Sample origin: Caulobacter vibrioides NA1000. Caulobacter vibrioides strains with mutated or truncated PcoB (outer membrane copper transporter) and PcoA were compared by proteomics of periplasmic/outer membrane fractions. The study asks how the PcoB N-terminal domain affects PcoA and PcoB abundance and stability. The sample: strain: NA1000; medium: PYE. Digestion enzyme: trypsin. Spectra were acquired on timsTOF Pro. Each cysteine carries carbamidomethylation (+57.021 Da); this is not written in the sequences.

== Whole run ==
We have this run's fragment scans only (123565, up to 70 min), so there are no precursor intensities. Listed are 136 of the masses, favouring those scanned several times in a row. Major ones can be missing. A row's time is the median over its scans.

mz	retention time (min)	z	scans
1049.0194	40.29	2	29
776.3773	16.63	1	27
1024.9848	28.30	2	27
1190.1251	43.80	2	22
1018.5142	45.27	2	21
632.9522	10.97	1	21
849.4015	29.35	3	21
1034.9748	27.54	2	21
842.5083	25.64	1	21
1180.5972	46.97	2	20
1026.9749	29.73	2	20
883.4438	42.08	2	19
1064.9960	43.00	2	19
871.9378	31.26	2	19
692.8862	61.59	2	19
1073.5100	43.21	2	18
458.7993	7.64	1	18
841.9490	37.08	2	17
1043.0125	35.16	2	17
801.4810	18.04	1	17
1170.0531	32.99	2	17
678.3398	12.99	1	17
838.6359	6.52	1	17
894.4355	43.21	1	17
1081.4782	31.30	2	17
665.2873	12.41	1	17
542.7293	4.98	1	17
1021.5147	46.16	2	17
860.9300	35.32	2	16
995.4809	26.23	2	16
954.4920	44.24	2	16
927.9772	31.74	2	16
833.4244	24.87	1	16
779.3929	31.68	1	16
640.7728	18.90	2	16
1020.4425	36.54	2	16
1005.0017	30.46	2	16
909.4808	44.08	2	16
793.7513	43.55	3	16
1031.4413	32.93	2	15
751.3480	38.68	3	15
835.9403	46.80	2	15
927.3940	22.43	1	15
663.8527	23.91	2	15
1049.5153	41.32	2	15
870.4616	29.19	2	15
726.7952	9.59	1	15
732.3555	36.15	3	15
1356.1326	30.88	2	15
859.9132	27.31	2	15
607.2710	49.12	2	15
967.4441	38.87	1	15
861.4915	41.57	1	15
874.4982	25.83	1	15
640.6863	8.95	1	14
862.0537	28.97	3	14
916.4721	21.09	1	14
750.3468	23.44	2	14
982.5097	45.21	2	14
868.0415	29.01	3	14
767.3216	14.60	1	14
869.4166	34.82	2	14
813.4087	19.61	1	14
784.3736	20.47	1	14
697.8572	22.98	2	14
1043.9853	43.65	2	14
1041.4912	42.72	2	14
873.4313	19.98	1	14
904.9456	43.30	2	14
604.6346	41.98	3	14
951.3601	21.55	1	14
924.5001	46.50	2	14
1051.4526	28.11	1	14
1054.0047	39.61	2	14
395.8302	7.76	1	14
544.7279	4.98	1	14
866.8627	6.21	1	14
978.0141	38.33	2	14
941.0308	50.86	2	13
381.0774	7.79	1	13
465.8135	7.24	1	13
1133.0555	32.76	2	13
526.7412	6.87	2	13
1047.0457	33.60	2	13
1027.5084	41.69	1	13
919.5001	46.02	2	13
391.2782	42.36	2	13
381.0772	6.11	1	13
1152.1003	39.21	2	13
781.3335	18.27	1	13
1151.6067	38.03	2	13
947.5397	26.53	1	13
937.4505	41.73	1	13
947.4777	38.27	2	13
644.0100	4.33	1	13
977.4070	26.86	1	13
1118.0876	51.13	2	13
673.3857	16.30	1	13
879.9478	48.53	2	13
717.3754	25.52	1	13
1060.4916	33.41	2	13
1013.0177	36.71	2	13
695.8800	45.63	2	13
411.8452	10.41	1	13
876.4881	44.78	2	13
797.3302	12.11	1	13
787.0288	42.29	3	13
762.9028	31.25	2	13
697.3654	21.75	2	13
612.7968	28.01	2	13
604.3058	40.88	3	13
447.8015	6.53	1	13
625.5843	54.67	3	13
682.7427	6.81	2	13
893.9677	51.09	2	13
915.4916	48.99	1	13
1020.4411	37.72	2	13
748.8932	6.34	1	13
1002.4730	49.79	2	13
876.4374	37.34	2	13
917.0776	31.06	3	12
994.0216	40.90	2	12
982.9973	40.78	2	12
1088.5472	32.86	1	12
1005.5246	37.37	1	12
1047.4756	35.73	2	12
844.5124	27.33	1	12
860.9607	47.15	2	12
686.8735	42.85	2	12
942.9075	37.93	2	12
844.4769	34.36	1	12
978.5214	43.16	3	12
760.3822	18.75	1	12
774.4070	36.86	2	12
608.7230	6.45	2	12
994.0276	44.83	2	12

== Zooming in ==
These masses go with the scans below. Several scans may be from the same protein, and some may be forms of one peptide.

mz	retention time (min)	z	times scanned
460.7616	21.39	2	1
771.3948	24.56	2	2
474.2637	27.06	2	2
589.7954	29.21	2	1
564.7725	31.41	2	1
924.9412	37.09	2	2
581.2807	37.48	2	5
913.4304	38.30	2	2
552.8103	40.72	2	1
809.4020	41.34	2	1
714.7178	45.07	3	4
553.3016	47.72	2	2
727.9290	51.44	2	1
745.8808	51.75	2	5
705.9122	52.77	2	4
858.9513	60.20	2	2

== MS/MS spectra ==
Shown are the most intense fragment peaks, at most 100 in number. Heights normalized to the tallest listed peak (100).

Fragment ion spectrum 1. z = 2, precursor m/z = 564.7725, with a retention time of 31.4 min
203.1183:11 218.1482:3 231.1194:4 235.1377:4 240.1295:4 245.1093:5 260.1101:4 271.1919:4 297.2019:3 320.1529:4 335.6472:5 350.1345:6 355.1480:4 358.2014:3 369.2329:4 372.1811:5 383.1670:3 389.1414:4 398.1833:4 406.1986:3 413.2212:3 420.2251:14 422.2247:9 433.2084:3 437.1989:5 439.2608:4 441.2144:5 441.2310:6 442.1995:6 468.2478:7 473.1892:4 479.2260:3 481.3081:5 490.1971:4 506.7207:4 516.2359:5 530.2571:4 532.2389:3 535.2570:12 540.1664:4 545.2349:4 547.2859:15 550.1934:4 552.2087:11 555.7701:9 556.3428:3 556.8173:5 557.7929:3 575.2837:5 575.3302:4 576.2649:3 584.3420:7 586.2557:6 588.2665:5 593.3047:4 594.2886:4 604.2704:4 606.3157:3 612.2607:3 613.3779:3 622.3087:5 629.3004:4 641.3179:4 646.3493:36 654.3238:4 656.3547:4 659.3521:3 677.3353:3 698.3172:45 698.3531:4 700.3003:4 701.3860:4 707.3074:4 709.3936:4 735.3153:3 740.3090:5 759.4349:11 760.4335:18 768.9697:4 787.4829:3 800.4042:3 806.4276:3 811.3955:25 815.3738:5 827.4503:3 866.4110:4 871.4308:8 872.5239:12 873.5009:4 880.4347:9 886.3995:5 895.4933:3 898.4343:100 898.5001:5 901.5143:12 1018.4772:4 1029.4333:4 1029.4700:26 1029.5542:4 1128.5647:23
Proposed peptides:
1) VMSIYDAAMK (prob. 0.99)
Fragment matches: 898.4343: y8; 698.3172: y6; 1029.4700: y9; 811.3955: y7; 420.2251: y4; 535.2570: y5; 203.1183: a2; 880.4347: y8-H2O; 555.7701: parent-H2O²⁺; 350.1345: internal YDA; 441.2144: y8-NH3²⁺; 231.1194: b2; 594.2886: b5; 506.7207: y9-NH3²⁺; 406.1986: y7²⁺; 413.2212: b4-H2O

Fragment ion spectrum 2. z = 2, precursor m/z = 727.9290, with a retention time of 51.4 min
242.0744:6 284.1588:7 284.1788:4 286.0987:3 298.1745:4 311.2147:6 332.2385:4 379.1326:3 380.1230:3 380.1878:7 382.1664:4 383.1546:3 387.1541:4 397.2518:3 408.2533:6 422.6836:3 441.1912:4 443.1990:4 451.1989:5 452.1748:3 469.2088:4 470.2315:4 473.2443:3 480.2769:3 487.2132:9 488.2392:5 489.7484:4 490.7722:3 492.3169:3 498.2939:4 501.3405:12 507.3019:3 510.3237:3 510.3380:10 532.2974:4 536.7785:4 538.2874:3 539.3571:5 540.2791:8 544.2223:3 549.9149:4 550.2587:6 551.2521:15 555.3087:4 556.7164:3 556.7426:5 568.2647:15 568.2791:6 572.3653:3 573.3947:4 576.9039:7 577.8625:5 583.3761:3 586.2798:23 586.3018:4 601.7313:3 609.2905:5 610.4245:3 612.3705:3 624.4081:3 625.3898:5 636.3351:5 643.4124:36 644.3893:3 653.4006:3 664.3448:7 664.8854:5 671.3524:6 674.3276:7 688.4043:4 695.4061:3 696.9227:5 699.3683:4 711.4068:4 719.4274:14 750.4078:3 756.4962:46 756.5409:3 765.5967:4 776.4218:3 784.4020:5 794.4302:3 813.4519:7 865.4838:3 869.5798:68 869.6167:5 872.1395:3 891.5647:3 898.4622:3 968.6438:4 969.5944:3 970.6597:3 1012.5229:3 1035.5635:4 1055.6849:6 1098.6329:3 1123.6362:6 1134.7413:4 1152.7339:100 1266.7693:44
Proposed peptides:
1) TSNPSVLIAAGLLAK (prob. 0.99)
Fragment matches: 1152.7339: y12; 869.5798: y9; 756.4962: y8; 1266.7693: y13; 643.4124: y7; 586.2798: b6; 719.4274: parent-NH3²⁺; 501.3405: y5; 487.2132: b5; 284.1588: internal PSV; 568.2791: b6-H2O; 1055.6849: y11; 625.3898: y13-NH3²⁺; 382.1664: b4-H2O; 699.3683: b7; 1134.7413: y12-H2O; 968.6438: y10; 469.2088: b5-H2O; 383.1546: b4-NH3; 510.3237: internal PSVLI; 572.3653: y6; 865.4838: b9-H2O; 794.4302: b8-H2O; 286.0987: b3-NH3

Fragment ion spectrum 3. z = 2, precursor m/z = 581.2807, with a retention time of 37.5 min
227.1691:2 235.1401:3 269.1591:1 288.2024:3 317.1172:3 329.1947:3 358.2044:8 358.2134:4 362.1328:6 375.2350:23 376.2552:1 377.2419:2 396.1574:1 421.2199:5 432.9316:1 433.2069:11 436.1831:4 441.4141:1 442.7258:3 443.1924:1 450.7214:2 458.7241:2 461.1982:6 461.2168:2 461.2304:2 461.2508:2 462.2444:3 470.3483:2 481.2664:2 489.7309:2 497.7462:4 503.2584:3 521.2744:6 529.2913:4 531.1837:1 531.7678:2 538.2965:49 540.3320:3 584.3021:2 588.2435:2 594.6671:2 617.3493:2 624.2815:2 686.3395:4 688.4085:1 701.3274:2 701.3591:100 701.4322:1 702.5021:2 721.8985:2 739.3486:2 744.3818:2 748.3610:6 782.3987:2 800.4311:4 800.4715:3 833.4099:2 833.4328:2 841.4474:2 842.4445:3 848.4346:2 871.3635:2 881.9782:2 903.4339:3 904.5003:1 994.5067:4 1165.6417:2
Proposed peptides:
1) [Gln->pyro-Glu]-QSYVYYSLR (prob. 0.99)
Fragment matches: 701.3591: y5; 538.2965: y4; 375.2350: y3; 433.2069: a4; 358.2044: y3-NH3; 362.1328: b3; 461.1982: b4; 521.2744: y4-NH3; 800.4311: y6; 288.2024: y2; 443.1924: b4-H2O

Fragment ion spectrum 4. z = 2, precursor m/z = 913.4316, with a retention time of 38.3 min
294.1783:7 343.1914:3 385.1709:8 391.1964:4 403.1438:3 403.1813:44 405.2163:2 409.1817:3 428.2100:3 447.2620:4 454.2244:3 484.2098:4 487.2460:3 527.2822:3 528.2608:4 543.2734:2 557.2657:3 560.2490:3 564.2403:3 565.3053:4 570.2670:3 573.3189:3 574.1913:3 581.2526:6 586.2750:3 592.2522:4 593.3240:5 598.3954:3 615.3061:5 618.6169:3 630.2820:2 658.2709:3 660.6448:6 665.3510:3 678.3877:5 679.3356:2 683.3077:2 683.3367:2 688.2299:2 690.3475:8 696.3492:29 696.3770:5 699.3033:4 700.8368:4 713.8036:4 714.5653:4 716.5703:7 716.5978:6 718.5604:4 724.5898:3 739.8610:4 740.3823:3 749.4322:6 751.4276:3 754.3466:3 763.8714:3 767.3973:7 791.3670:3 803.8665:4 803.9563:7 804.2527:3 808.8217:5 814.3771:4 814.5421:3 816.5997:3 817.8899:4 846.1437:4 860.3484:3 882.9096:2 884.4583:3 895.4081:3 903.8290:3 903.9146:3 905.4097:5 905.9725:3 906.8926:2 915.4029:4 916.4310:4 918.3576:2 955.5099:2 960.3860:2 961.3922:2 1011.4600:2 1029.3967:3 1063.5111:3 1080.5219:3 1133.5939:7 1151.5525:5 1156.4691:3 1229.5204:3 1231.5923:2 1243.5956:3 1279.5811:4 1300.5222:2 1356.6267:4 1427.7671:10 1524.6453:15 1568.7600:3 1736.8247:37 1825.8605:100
Proposed peptides:
1) APVEGEDFDVGHGDVVIA (prob. 0.75)
Fragment matches: 1524.6453: b15; 767.3973: y8; 573.3189: y6; 454.2244: b5; 961.3922: b9+i; 960.3860: b9

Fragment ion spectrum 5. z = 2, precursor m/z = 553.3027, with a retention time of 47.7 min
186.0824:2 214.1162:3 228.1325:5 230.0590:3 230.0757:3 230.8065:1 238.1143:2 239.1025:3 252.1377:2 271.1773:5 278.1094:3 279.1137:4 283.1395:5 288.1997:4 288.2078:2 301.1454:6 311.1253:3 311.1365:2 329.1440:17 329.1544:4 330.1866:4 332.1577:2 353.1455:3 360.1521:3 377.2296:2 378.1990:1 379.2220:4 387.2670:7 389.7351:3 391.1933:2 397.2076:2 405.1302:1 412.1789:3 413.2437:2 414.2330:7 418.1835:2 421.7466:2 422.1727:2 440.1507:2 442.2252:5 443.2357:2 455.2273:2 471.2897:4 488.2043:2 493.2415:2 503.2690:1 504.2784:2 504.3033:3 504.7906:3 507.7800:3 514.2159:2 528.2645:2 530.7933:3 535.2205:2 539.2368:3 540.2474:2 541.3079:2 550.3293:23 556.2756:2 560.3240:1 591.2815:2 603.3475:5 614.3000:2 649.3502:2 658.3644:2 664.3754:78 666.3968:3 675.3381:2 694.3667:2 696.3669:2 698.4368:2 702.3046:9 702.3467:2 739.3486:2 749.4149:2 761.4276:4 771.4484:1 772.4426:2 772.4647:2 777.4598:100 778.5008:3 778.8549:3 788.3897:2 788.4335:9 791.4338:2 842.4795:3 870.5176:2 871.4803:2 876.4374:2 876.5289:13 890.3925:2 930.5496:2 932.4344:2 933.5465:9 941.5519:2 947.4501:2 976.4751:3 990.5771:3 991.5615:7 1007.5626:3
Proposed peptides:
1) N[Deamidated]GGVLNYVLR (prob. 0.95)
Fragment matches: 777.4598: y6; 664.3754: y5; 550.3293: y4; 329.1440: b4; 876.5289: y7; 702.3046: b7-NH3; 933.5465: y8; 387.2670: y3; 414.2330: a5; 228.1325: internal LN; 271.1773: y2-NH3; 442.2252: b5; 288.1997: y2; 539.2368: b6-NH3; 990.5771: y9; 214.1162: internal GGV; 230.0757: b3; 391.1933: internal LNY; 311.1365: b4-H2O; 556.2756: b6

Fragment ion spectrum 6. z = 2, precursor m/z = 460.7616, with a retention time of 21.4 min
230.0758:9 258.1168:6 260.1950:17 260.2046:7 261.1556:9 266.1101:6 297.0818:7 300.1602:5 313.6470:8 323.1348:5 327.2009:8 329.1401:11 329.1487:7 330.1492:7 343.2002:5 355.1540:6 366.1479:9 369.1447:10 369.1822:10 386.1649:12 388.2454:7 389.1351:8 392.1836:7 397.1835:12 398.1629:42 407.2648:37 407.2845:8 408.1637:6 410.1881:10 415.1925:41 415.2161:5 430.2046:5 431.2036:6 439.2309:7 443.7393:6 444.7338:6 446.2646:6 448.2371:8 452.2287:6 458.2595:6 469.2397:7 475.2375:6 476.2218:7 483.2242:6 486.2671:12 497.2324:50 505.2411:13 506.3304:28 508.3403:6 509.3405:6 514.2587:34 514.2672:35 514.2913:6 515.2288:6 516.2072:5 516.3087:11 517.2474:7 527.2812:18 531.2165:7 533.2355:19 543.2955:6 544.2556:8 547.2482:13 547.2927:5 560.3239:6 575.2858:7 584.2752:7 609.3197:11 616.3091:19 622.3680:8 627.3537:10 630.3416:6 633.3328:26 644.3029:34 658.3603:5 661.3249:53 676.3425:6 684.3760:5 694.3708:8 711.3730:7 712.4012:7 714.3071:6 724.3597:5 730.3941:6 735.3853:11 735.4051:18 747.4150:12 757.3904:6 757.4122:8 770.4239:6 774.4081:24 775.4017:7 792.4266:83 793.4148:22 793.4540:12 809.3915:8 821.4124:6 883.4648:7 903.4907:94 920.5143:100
Proposed peptides:
1) KGNDVFLK (prob. 0.99)
Fragment matches: 920.5143: parent; 792.4266: y7; 661.3249: b6; 497.2324: b5-NH3; 398.1629: b4-NH3; 415.1925: b4; 407.2648: y3; 644.3029: b6-NH3; 514.2587: b5; 506.3304: y4; 633.3328: a6; 774.4081: b7; 735.4051: y6; 260.1950: y2; 386.1649: internal GNDV; 486.2671: a5; 397.1835: b4-H2O; 775.4017: y7-NH3; 757.3904: b7-NH3; 300.1602: b3

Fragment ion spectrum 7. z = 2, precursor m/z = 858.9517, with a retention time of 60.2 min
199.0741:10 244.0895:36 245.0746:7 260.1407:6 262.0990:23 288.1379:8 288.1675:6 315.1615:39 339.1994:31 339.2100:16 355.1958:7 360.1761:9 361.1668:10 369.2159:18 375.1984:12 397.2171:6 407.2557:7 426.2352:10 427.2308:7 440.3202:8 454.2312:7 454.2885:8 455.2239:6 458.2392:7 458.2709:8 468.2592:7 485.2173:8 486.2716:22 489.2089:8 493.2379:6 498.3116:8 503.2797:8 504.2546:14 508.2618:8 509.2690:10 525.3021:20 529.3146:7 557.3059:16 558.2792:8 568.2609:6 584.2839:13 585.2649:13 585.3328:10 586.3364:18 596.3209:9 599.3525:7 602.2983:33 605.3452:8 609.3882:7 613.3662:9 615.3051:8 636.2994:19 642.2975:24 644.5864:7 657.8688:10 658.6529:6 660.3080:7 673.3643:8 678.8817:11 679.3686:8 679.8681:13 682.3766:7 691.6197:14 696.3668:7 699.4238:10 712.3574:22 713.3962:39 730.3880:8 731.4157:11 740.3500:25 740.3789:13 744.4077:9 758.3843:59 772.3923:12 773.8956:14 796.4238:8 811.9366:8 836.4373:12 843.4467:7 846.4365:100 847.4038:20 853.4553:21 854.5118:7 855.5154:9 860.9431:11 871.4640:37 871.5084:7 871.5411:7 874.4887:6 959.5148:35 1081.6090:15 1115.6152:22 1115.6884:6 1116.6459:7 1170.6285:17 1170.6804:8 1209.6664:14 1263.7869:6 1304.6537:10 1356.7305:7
Proposed peptides:
1) SNLVGMGVLPLQFVQD (prob. 0.99)
Fragment matches: 846.4365: y7; 758.3843: b8; 315.1615: b3; 713.3962: internal PLQFVQ; 871.4640: b9; 244.0895: y2-H2O; 959.5148: y8; 602.2983: b6; 339.1994: internal PLQ; 642.2975: b7-NH3; 262.0990: y2; 486.2716: internal PLQF; 1115.6152: y10; 853.4553: b9-H2O; 636.2994: y5; 1081.6090: b11; 1209.6664: b12; 585.2649: b6-NH3; 740.3789: b8-H2O; 584.2839: b6-H2O; 375.1984: internal QFV; 361.1668: y3; 288.1379: internal VGM; 730.3880: a8; 245.0746: y2-NH3; 1356.7305: b13; 454.2312: b5-NH3

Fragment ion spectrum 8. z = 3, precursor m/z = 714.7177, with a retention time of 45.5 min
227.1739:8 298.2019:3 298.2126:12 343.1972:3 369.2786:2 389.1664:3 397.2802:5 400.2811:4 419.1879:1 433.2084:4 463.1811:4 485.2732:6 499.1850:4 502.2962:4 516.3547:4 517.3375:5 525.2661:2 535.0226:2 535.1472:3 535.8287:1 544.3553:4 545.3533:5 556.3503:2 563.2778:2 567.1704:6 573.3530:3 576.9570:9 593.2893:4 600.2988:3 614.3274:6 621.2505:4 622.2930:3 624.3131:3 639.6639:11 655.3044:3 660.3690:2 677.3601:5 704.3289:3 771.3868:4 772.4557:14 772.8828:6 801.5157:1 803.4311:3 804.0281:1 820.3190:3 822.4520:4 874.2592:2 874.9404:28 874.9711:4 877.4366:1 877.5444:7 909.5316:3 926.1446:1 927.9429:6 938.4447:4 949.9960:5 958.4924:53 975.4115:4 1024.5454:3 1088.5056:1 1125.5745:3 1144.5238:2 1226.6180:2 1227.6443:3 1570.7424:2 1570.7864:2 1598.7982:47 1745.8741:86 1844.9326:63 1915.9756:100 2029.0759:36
Proposed peptides:
1) ILAVFGDSITTDHISPAGSIK (prob. 0.99)
Fragment matches: 1915.9756: y19; 1745.8741: y17; 1844.9326: y18; 958.4924: y19²⁺; 1598.7982: y16; 2029.0759: y20; 772.4557: y8; 298.2126: b3; 227.1739: b2; 949.9960: y19-NH3²⁺; 397.2802: b4; 516.3547: a5; 544.3553: b5; 771.3868: y15²⁺; 803.4311: b8; 1125.5745: y11; 909.5316: y9; 1024.5454: y10; 1570.7864: b15; 1226.6180: y12

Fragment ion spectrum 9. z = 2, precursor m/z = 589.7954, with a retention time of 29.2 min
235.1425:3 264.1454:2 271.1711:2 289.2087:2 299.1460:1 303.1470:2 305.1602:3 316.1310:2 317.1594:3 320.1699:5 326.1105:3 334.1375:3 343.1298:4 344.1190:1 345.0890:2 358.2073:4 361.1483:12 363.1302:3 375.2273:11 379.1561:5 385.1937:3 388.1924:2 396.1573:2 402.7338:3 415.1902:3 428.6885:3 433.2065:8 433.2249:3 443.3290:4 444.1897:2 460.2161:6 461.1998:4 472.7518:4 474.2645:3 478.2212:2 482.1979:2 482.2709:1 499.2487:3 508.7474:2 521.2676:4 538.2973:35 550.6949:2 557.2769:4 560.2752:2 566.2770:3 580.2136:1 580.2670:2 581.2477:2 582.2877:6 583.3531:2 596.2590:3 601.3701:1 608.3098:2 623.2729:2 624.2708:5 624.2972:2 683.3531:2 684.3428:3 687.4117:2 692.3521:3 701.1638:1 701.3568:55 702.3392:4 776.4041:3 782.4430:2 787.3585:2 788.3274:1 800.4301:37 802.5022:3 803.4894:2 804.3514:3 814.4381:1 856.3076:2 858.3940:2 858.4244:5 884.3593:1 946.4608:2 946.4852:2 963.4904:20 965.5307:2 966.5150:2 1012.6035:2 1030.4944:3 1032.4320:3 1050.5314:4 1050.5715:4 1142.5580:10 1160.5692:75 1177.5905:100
Relative to scan 3, this peptide measures about 17.03 Da heavier. The peaks in common include that scan's y4, y5 and y6. Moved by the same mass: that scan's b3 to 379.1561, b4 to 478.2212.
Proposed peptides:
1) QSYVYYSLR (prob. 0.99)
Fragment matches: 701.3568: y5; 800.4301: y6; 538.2973: y4; 963.4904: y7; 361.1483: b3-H2O; 460.2161: b4-H2O; 624.2708: b5-NH3; 379.1561: b3; 1050.5314: y8; 358.2073: y3-NH3; 461.1998: b4-NH3; 521.2676: y4-NH3; 684.3428: y5-NH3; 804.3514: b6; 271.1711: y2-NH3; 623.2729: b5-H2O; 946.4608: y7-NH3; 478.2212: b4; 683.3531: y5-H2O

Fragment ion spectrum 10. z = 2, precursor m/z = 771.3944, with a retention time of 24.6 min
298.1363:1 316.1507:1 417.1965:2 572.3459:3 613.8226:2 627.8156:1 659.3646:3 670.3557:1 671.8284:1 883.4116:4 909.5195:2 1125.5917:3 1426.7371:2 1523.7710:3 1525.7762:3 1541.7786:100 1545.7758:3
Proposed peptides:
1) DSITTDHISPAGSIK (prob. 0.99)
Fragment matches: 1541.7786: parent; 883.4116: b8; 1125.5917: y11; 572.3459: y6; 659.3646: y7; 1426.7371: y14; 613.8226: y12²⁺; 417.1965: b4; 909.5195: y9; 298.1363: b3-H2O; 670.3557: y13²⁺; 316.1507: b3

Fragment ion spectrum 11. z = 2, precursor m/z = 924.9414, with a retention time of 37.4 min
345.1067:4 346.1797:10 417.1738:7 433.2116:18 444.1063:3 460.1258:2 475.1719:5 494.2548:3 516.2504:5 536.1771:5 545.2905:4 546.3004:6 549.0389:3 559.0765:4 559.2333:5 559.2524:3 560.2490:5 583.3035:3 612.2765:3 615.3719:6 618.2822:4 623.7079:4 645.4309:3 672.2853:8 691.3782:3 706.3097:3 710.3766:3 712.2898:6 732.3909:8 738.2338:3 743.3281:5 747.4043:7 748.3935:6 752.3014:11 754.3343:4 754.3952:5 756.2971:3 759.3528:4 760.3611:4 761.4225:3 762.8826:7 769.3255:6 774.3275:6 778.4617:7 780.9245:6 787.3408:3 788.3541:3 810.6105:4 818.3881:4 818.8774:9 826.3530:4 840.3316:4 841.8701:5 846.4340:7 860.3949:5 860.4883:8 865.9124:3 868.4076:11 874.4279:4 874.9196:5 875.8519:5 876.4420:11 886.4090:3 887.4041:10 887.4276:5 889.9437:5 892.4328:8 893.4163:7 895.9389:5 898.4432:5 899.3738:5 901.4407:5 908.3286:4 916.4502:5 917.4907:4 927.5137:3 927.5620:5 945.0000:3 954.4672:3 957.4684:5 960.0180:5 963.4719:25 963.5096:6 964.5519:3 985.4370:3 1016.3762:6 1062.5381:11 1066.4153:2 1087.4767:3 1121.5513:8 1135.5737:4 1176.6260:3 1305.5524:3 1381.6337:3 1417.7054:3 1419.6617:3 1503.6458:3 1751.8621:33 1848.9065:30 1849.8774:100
Proposed peptides:
1) TIN[Deamidated]DNDLVACSVLSGNR (prob. 0.50)
2) TINDN[Deamidated]DLVACSVLSGNR (prob. 0.45)
The peaks do not settle the modification site.
Fragment matches, assuming the first: 963.4719: y9; 433.2116: y4; 1062.5381: y10; 868.4076: b8-H2O; 346.1797: y3; 732.3909: y7; 892.4328: y8; 546.3004: y5; 769.3255: b7-H2O; 559.2333: b5; 957.4684: b9; 760.3611: y14²⁺; 759.3528: a7; 874.4279: y16²⁺; 865.9124: y16-NH3²⁺; 886.4090: b8; 787.3408: b7

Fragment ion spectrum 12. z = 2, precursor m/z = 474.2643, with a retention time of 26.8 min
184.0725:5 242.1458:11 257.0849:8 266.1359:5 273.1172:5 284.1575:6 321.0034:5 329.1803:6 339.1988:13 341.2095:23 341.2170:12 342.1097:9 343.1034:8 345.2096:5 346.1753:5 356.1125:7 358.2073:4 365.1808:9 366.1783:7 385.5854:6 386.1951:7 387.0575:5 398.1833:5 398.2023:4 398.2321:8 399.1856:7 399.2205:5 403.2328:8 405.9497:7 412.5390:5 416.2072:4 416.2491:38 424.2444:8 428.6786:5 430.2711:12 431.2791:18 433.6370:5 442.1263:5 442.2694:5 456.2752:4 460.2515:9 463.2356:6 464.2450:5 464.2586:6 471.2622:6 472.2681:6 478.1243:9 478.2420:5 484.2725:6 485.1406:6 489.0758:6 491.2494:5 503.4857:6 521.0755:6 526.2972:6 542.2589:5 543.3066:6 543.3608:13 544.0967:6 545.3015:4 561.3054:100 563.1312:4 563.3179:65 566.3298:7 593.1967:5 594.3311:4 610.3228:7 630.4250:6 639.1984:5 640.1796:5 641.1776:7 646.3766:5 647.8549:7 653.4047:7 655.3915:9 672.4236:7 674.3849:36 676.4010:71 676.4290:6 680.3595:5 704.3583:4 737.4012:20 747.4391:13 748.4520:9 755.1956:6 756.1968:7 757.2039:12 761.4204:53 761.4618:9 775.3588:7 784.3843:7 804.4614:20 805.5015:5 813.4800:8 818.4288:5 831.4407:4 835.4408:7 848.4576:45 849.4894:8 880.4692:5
Proposed peptides:
1) VSSLPVSMK (prob. 0.99)
Fragment matches: 561.3054: y5; 761.4204: y7; 848.4576: y8; 674.3849: y6; 365.1808: y3; 464.2586: y4; 284.1575: internal PVS; 484.2725: b5; 543.3066: y5-H2O; 329.1803: y6-NH3²⁺; 831.4407: y8-NH3

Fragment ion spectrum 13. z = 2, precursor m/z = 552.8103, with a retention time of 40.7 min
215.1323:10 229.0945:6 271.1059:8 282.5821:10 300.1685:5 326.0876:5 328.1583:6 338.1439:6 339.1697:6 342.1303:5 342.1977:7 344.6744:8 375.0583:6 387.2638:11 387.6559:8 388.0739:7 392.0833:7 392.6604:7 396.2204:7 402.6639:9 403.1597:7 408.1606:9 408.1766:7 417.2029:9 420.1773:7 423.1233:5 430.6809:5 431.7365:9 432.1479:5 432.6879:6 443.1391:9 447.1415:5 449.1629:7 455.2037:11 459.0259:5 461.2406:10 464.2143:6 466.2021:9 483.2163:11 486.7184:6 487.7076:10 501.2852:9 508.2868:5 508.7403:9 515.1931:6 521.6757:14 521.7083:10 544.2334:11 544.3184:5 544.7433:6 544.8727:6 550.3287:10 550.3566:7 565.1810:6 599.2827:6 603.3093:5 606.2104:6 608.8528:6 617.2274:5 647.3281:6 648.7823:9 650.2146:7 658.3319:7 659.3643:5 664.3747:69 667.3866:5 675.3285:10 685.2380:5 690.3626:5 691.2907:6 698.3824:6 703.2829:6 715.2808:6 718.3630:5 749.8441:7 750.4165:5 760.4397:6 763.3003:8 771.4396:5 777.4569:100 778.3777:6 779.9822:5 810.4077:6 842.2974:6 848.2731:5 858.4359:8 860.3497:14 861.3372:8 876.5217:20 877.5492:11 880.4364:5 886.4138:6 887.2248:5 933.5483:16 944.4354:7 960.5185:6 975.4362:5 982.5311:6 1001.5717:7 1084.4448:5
Against scan 5, the neutral mass is about 0.98 Da lighter. The peaks in common include that scan's y3, y4, y5, y6, y7 and y8. Moved by the same mass: that scan's b3 to 229.0945, b4 to 328.1583.
Proposed peptides:
1) NGGVLNYVLR (prob. 0.99)
Fragment matches: 777.4569: y6; 664.3747: y5; 876.5217: y7; 933.5483: y8; 387.2638: y3; 550.3287: y4; 328.1583: b4; 229.0945: b3; 760.4397: y6-NH3; 718.3630: b7

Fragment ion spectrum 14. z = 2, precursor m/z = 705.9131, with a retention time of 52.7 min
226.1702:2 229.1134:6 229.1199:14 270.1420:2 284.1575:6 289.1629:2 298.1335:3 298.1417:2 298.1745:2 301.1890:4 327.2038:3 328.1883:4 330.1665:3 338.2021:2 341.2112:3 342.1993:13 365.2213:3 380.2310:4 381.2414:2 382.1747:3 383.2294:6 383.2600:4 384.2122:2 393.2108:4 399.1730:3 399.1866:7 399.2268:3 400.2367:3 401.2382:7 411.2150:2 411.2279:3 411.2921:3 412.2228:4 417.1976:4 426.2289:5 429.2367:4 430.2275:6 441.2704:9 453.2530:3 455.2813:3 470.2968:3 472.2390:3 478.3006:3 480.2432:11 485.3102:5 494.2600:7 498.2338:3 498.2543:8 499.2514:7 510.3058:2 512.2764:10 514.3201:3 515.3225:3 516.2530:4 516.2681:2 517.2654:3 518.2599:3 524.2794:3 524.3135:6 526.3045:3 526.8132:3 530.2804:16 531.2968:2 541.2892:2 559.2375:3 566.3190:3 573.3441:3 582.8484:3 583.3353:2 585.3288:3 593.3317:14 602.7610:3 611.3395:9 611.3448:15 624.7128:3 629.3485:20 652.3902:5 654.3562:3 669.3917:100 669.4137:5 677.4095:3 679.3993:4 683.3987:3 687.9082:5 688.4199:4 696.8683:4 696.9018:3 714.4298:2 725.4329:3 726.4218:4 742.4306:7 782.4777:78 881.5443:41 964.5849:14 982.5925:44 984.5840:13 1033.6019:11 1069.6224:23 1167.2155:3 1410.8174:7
Proposed peptides:
1) LDLSTVLPSLAGPK (prob. 0.99)
Fragment matches: 669.3917: y7; 782.4777: y8; 982.5925: y10; 881.5443: y9; 1069.6224: y11; 629.3485: b6; 530.2804: b5; 964.5849: y10-H2O; 229.1199: b2; 342.1993: b3; 512.2764: b5-H2O; 611.3395: b6-H2O; 441.2704: y9²⁺; 1410.8174: parent; 401.2382: a4; 742.4306: b7; 284.1575: y3-NH3; 383.2294: y8-NH3²⁺; 485.3102: y5; 417.1976: internal DLST; 301.1890: y3; 429.2367: b4; 696.9018: parent-H2O²⁺; 526.3045: y11-H2O²⁺; 582.8484: y12-H2O²⁺; 411.2279: b4-H2O; 583.3353: y12-NH3²⁺; 298.1745: internal LPS

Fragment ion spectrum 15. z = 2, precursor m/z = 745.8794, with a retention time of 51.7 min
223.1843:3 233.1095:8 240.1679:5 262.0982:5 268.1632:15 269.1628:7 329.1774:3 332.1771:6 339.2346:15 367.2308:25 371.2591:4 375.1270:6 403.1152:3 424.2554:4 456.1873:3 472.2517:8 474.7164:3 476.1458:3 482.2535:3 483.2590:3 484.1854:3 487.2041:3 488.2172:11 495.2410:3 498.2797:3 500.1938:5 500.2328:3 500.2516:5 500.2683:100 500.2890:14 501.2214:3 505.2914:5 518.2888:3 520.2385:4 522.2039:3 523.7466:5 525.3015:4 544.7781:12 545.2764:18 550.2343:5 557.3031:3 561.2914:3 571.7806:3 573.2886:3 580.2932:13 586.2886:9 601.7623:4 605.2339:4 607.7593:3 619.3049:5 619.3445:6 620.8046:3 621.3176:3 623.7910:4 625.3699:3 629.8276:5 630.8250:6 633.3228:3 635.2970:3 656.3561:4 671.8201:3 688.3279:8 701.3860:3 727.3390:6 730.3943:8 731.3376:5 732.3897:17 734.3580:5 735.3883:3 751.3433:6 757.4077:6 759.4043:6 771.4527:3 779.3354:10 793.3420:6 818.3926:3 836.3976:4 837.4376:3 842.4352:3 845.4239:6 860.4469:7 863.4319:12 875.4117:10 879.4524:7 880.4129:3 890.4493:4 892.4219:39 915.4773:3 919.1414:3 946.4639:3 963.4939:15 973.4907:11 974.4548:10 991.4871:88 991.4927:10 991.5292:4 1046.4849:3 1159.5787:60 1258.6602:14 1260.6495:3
Proposed peptides:
1) VLMQDFTGVPAVVD (prob. 0.99)
Fragment matches: 500.2683: y5; 1159.5787: b11; 892.4219: b8; 367.2308: internal VPAV; 963.4939: a9; 268.1632: internal VPA; 1258.6602: b12; 488.2172: internal LMQD; 973.4907: b9-H2O; 991.4927: b9; 974.4548: b9-NH3; 875.4117: b8-NH3; 472.2517: b4; 233.1095: y2; 332.1771: y3; 757.4077: y8; 734.3580: b6; 656.3561: y7; 522.2039: internal MQDF; 482.2535: y5-H2O

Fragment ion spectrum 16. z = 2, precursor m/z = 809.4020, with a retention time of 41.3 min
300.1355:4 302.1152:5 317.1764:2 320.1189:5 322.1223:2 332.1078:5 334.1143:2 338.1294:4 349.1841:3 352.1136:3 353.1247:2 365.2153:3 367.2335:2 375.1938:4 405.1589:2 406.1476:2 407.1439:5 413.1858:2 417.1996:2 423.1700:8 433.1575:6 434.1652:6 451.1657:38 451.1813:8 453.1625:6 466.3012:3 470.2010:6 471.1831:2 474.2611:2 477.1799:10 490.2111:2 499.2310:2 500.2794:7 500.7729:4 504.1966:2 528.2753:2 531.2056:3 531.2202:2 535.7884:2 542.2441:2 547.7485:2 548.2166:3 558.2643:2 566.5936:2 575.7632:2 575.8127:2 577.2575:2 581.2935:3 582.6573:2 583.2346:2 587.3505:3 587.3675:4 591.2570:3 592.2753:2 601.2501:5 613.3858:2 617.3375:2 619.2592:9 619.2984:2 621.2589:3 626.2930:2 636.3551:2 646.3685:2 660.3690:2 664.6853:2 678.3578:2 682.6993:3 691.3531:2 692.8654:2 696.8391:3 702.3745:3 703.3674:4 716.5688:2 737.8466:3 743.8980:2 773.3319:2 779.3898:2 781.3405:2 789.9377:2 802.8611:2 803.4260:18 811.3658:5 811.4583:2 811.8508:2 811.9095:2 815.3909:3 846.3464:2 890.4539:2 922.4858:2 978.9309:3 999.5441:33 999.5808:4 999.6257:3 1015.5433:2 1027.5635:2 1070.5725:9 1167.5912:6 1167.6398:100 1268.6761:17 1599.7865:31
Proposed peptides:
1) MSMTPAPVTDIVEAR (prob. 0.99)
Fragment matches: 1167.6398: y11; 451.1657: b4; 999.5441: y9; 803.4260: y7; 1268.6761: y12; 1070.5725: y10; 619.2592: b6; 423.1700: a4; 500.2794: y9²⁺; 433.1575: b4-H2O; 601.2501: b6-H2O; 332.1078: b3-H2O; 375.1938: y3; 587.3505: y5; 548.2166: b5; 581.2935: internal PAPVTD; 365.2153: internal PAPV; 702.3745: y6; 591.2570: a6; 815.3909: b8; 474.2611: y4; 322.1223: a3; 535.7884: y10²⁺; 575.8127: y11-NH3²⁺; 691.3531: y13-H2O²⁺

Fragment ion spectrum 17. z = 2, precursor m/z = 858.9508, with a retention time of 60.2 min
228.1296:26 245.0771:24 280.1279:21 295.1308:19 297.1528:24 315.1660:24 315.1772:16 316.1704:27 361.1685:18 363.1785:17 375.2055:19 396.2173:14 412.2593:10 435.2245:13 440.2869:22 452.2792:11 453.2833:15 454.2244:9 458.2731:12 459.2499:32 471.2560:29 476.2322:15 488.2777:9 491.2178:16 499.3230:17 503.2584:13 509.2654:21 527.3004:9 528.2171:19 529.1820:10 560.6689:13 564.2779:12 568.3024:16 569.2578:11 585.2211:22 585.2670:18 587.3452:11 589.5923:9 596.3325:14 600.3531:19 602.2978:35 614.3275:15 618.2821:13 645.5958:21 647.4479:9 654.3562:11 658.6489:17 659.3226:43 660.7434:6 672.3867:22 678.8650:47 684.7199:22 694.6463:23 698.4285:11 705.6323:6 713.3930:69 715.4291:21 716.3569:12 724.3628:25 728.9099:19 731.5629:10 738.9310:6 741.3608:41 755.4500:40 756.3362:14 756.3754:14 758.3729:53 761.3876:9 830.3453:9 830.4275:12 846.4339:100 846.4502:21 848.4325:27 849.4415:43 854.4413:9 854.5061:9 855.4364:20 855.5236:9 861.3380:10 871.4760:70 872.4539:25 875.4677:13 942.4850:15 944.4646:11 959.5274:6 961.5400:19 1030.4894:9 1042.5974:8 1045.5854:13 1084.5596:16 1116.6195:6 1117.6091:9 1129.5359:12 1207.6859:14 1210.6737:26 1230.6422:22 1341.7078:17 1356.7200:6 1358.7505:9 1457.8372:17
Same precursor as scan 7 and at about the same time. Shared peaks include that scan's b3, b6, b8, b9, b13, y3, y7 and y8.
Proposed peptides:
1) SNLVGMGVLPLQFVQD (prob. 0.90)
Fragment matches: 846.4339: y7; 871.4760: b9; 713.3930: internal PLQFVQ; 758.3729: b8; 659.3226: b7; 741.3608: b8-NH3; 602.2978: b6; 471.2560: b5; 245.0771: y2-NH3; 315.1660: b3; 297.1528: b3-H2O; 375.2055: internal QFV; 361.1685: y3; 585.2670: b6-NH3; 491.2178: y4-NH3; 942.4850: y8-NH3; 396.2173: b4-H2O; 618.2821: y5-H2O; 503.2584: internal QFVQ; 854.4413: b9-NH3; 454.2244: b5-NH3; 959.5274: y8; 1356.7200: b13

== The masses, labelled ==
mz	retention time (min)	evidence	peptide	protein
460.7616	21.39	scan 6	KGNDVFLK	acnA
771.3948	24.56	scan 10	DSITTDHISPAGSIK	acnA
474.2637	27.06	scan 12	VSSLPVSMK	acnA
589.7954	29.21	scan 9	QSYVYYSLR	acnA
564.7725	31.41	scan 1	VMSIYDAAMK	acnA
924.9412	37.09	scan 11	TIN[Deamidated]DNDLVACSVLSGNR (site uncertain)	acnA
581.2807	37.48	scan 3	[Gln->pyro-Glu]-QSYVYYSLR	acnA
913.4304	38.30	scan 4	APVEGEDFDVGHGDVVIA (uncertain)	acnA, if the peptide is right
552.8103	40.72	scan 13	NGGVLNYVLR	acnA
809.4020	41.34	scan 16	MSMTPAPVTDIVEAR	acnA
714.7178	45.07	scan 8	ILAVFGDSITTDHISPAGSIK	acnA
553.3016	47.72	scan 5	N[Deamidated]GGVLNYVLR	acnA
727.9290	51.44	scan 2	TSNPSVLIAAGLLAK	acnA
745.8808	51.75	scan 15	VLMQDFTGVPAVVD	acnA
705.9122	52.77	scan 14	LDLSTVLPSLAGPK	acnA
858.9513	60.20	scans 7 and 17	SNLVGMGVLPLQFVQD	acnA

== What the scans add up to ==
- Scans 1, 2, 3, 5, 6, 7, 8, 9, 10, 11, 12, 13, 14, 15, 16 and 17: 13 peptides of Aconitate hydratase (acnA, A0A0H3CE29). These scans cover residues 18-26, 36-44, 88-101, 368-381, 439-453, 519-535, 579-586, 651-686, 749-758, 806-821 and 880-889 of its 895 residues. Scan 4 may belong here too.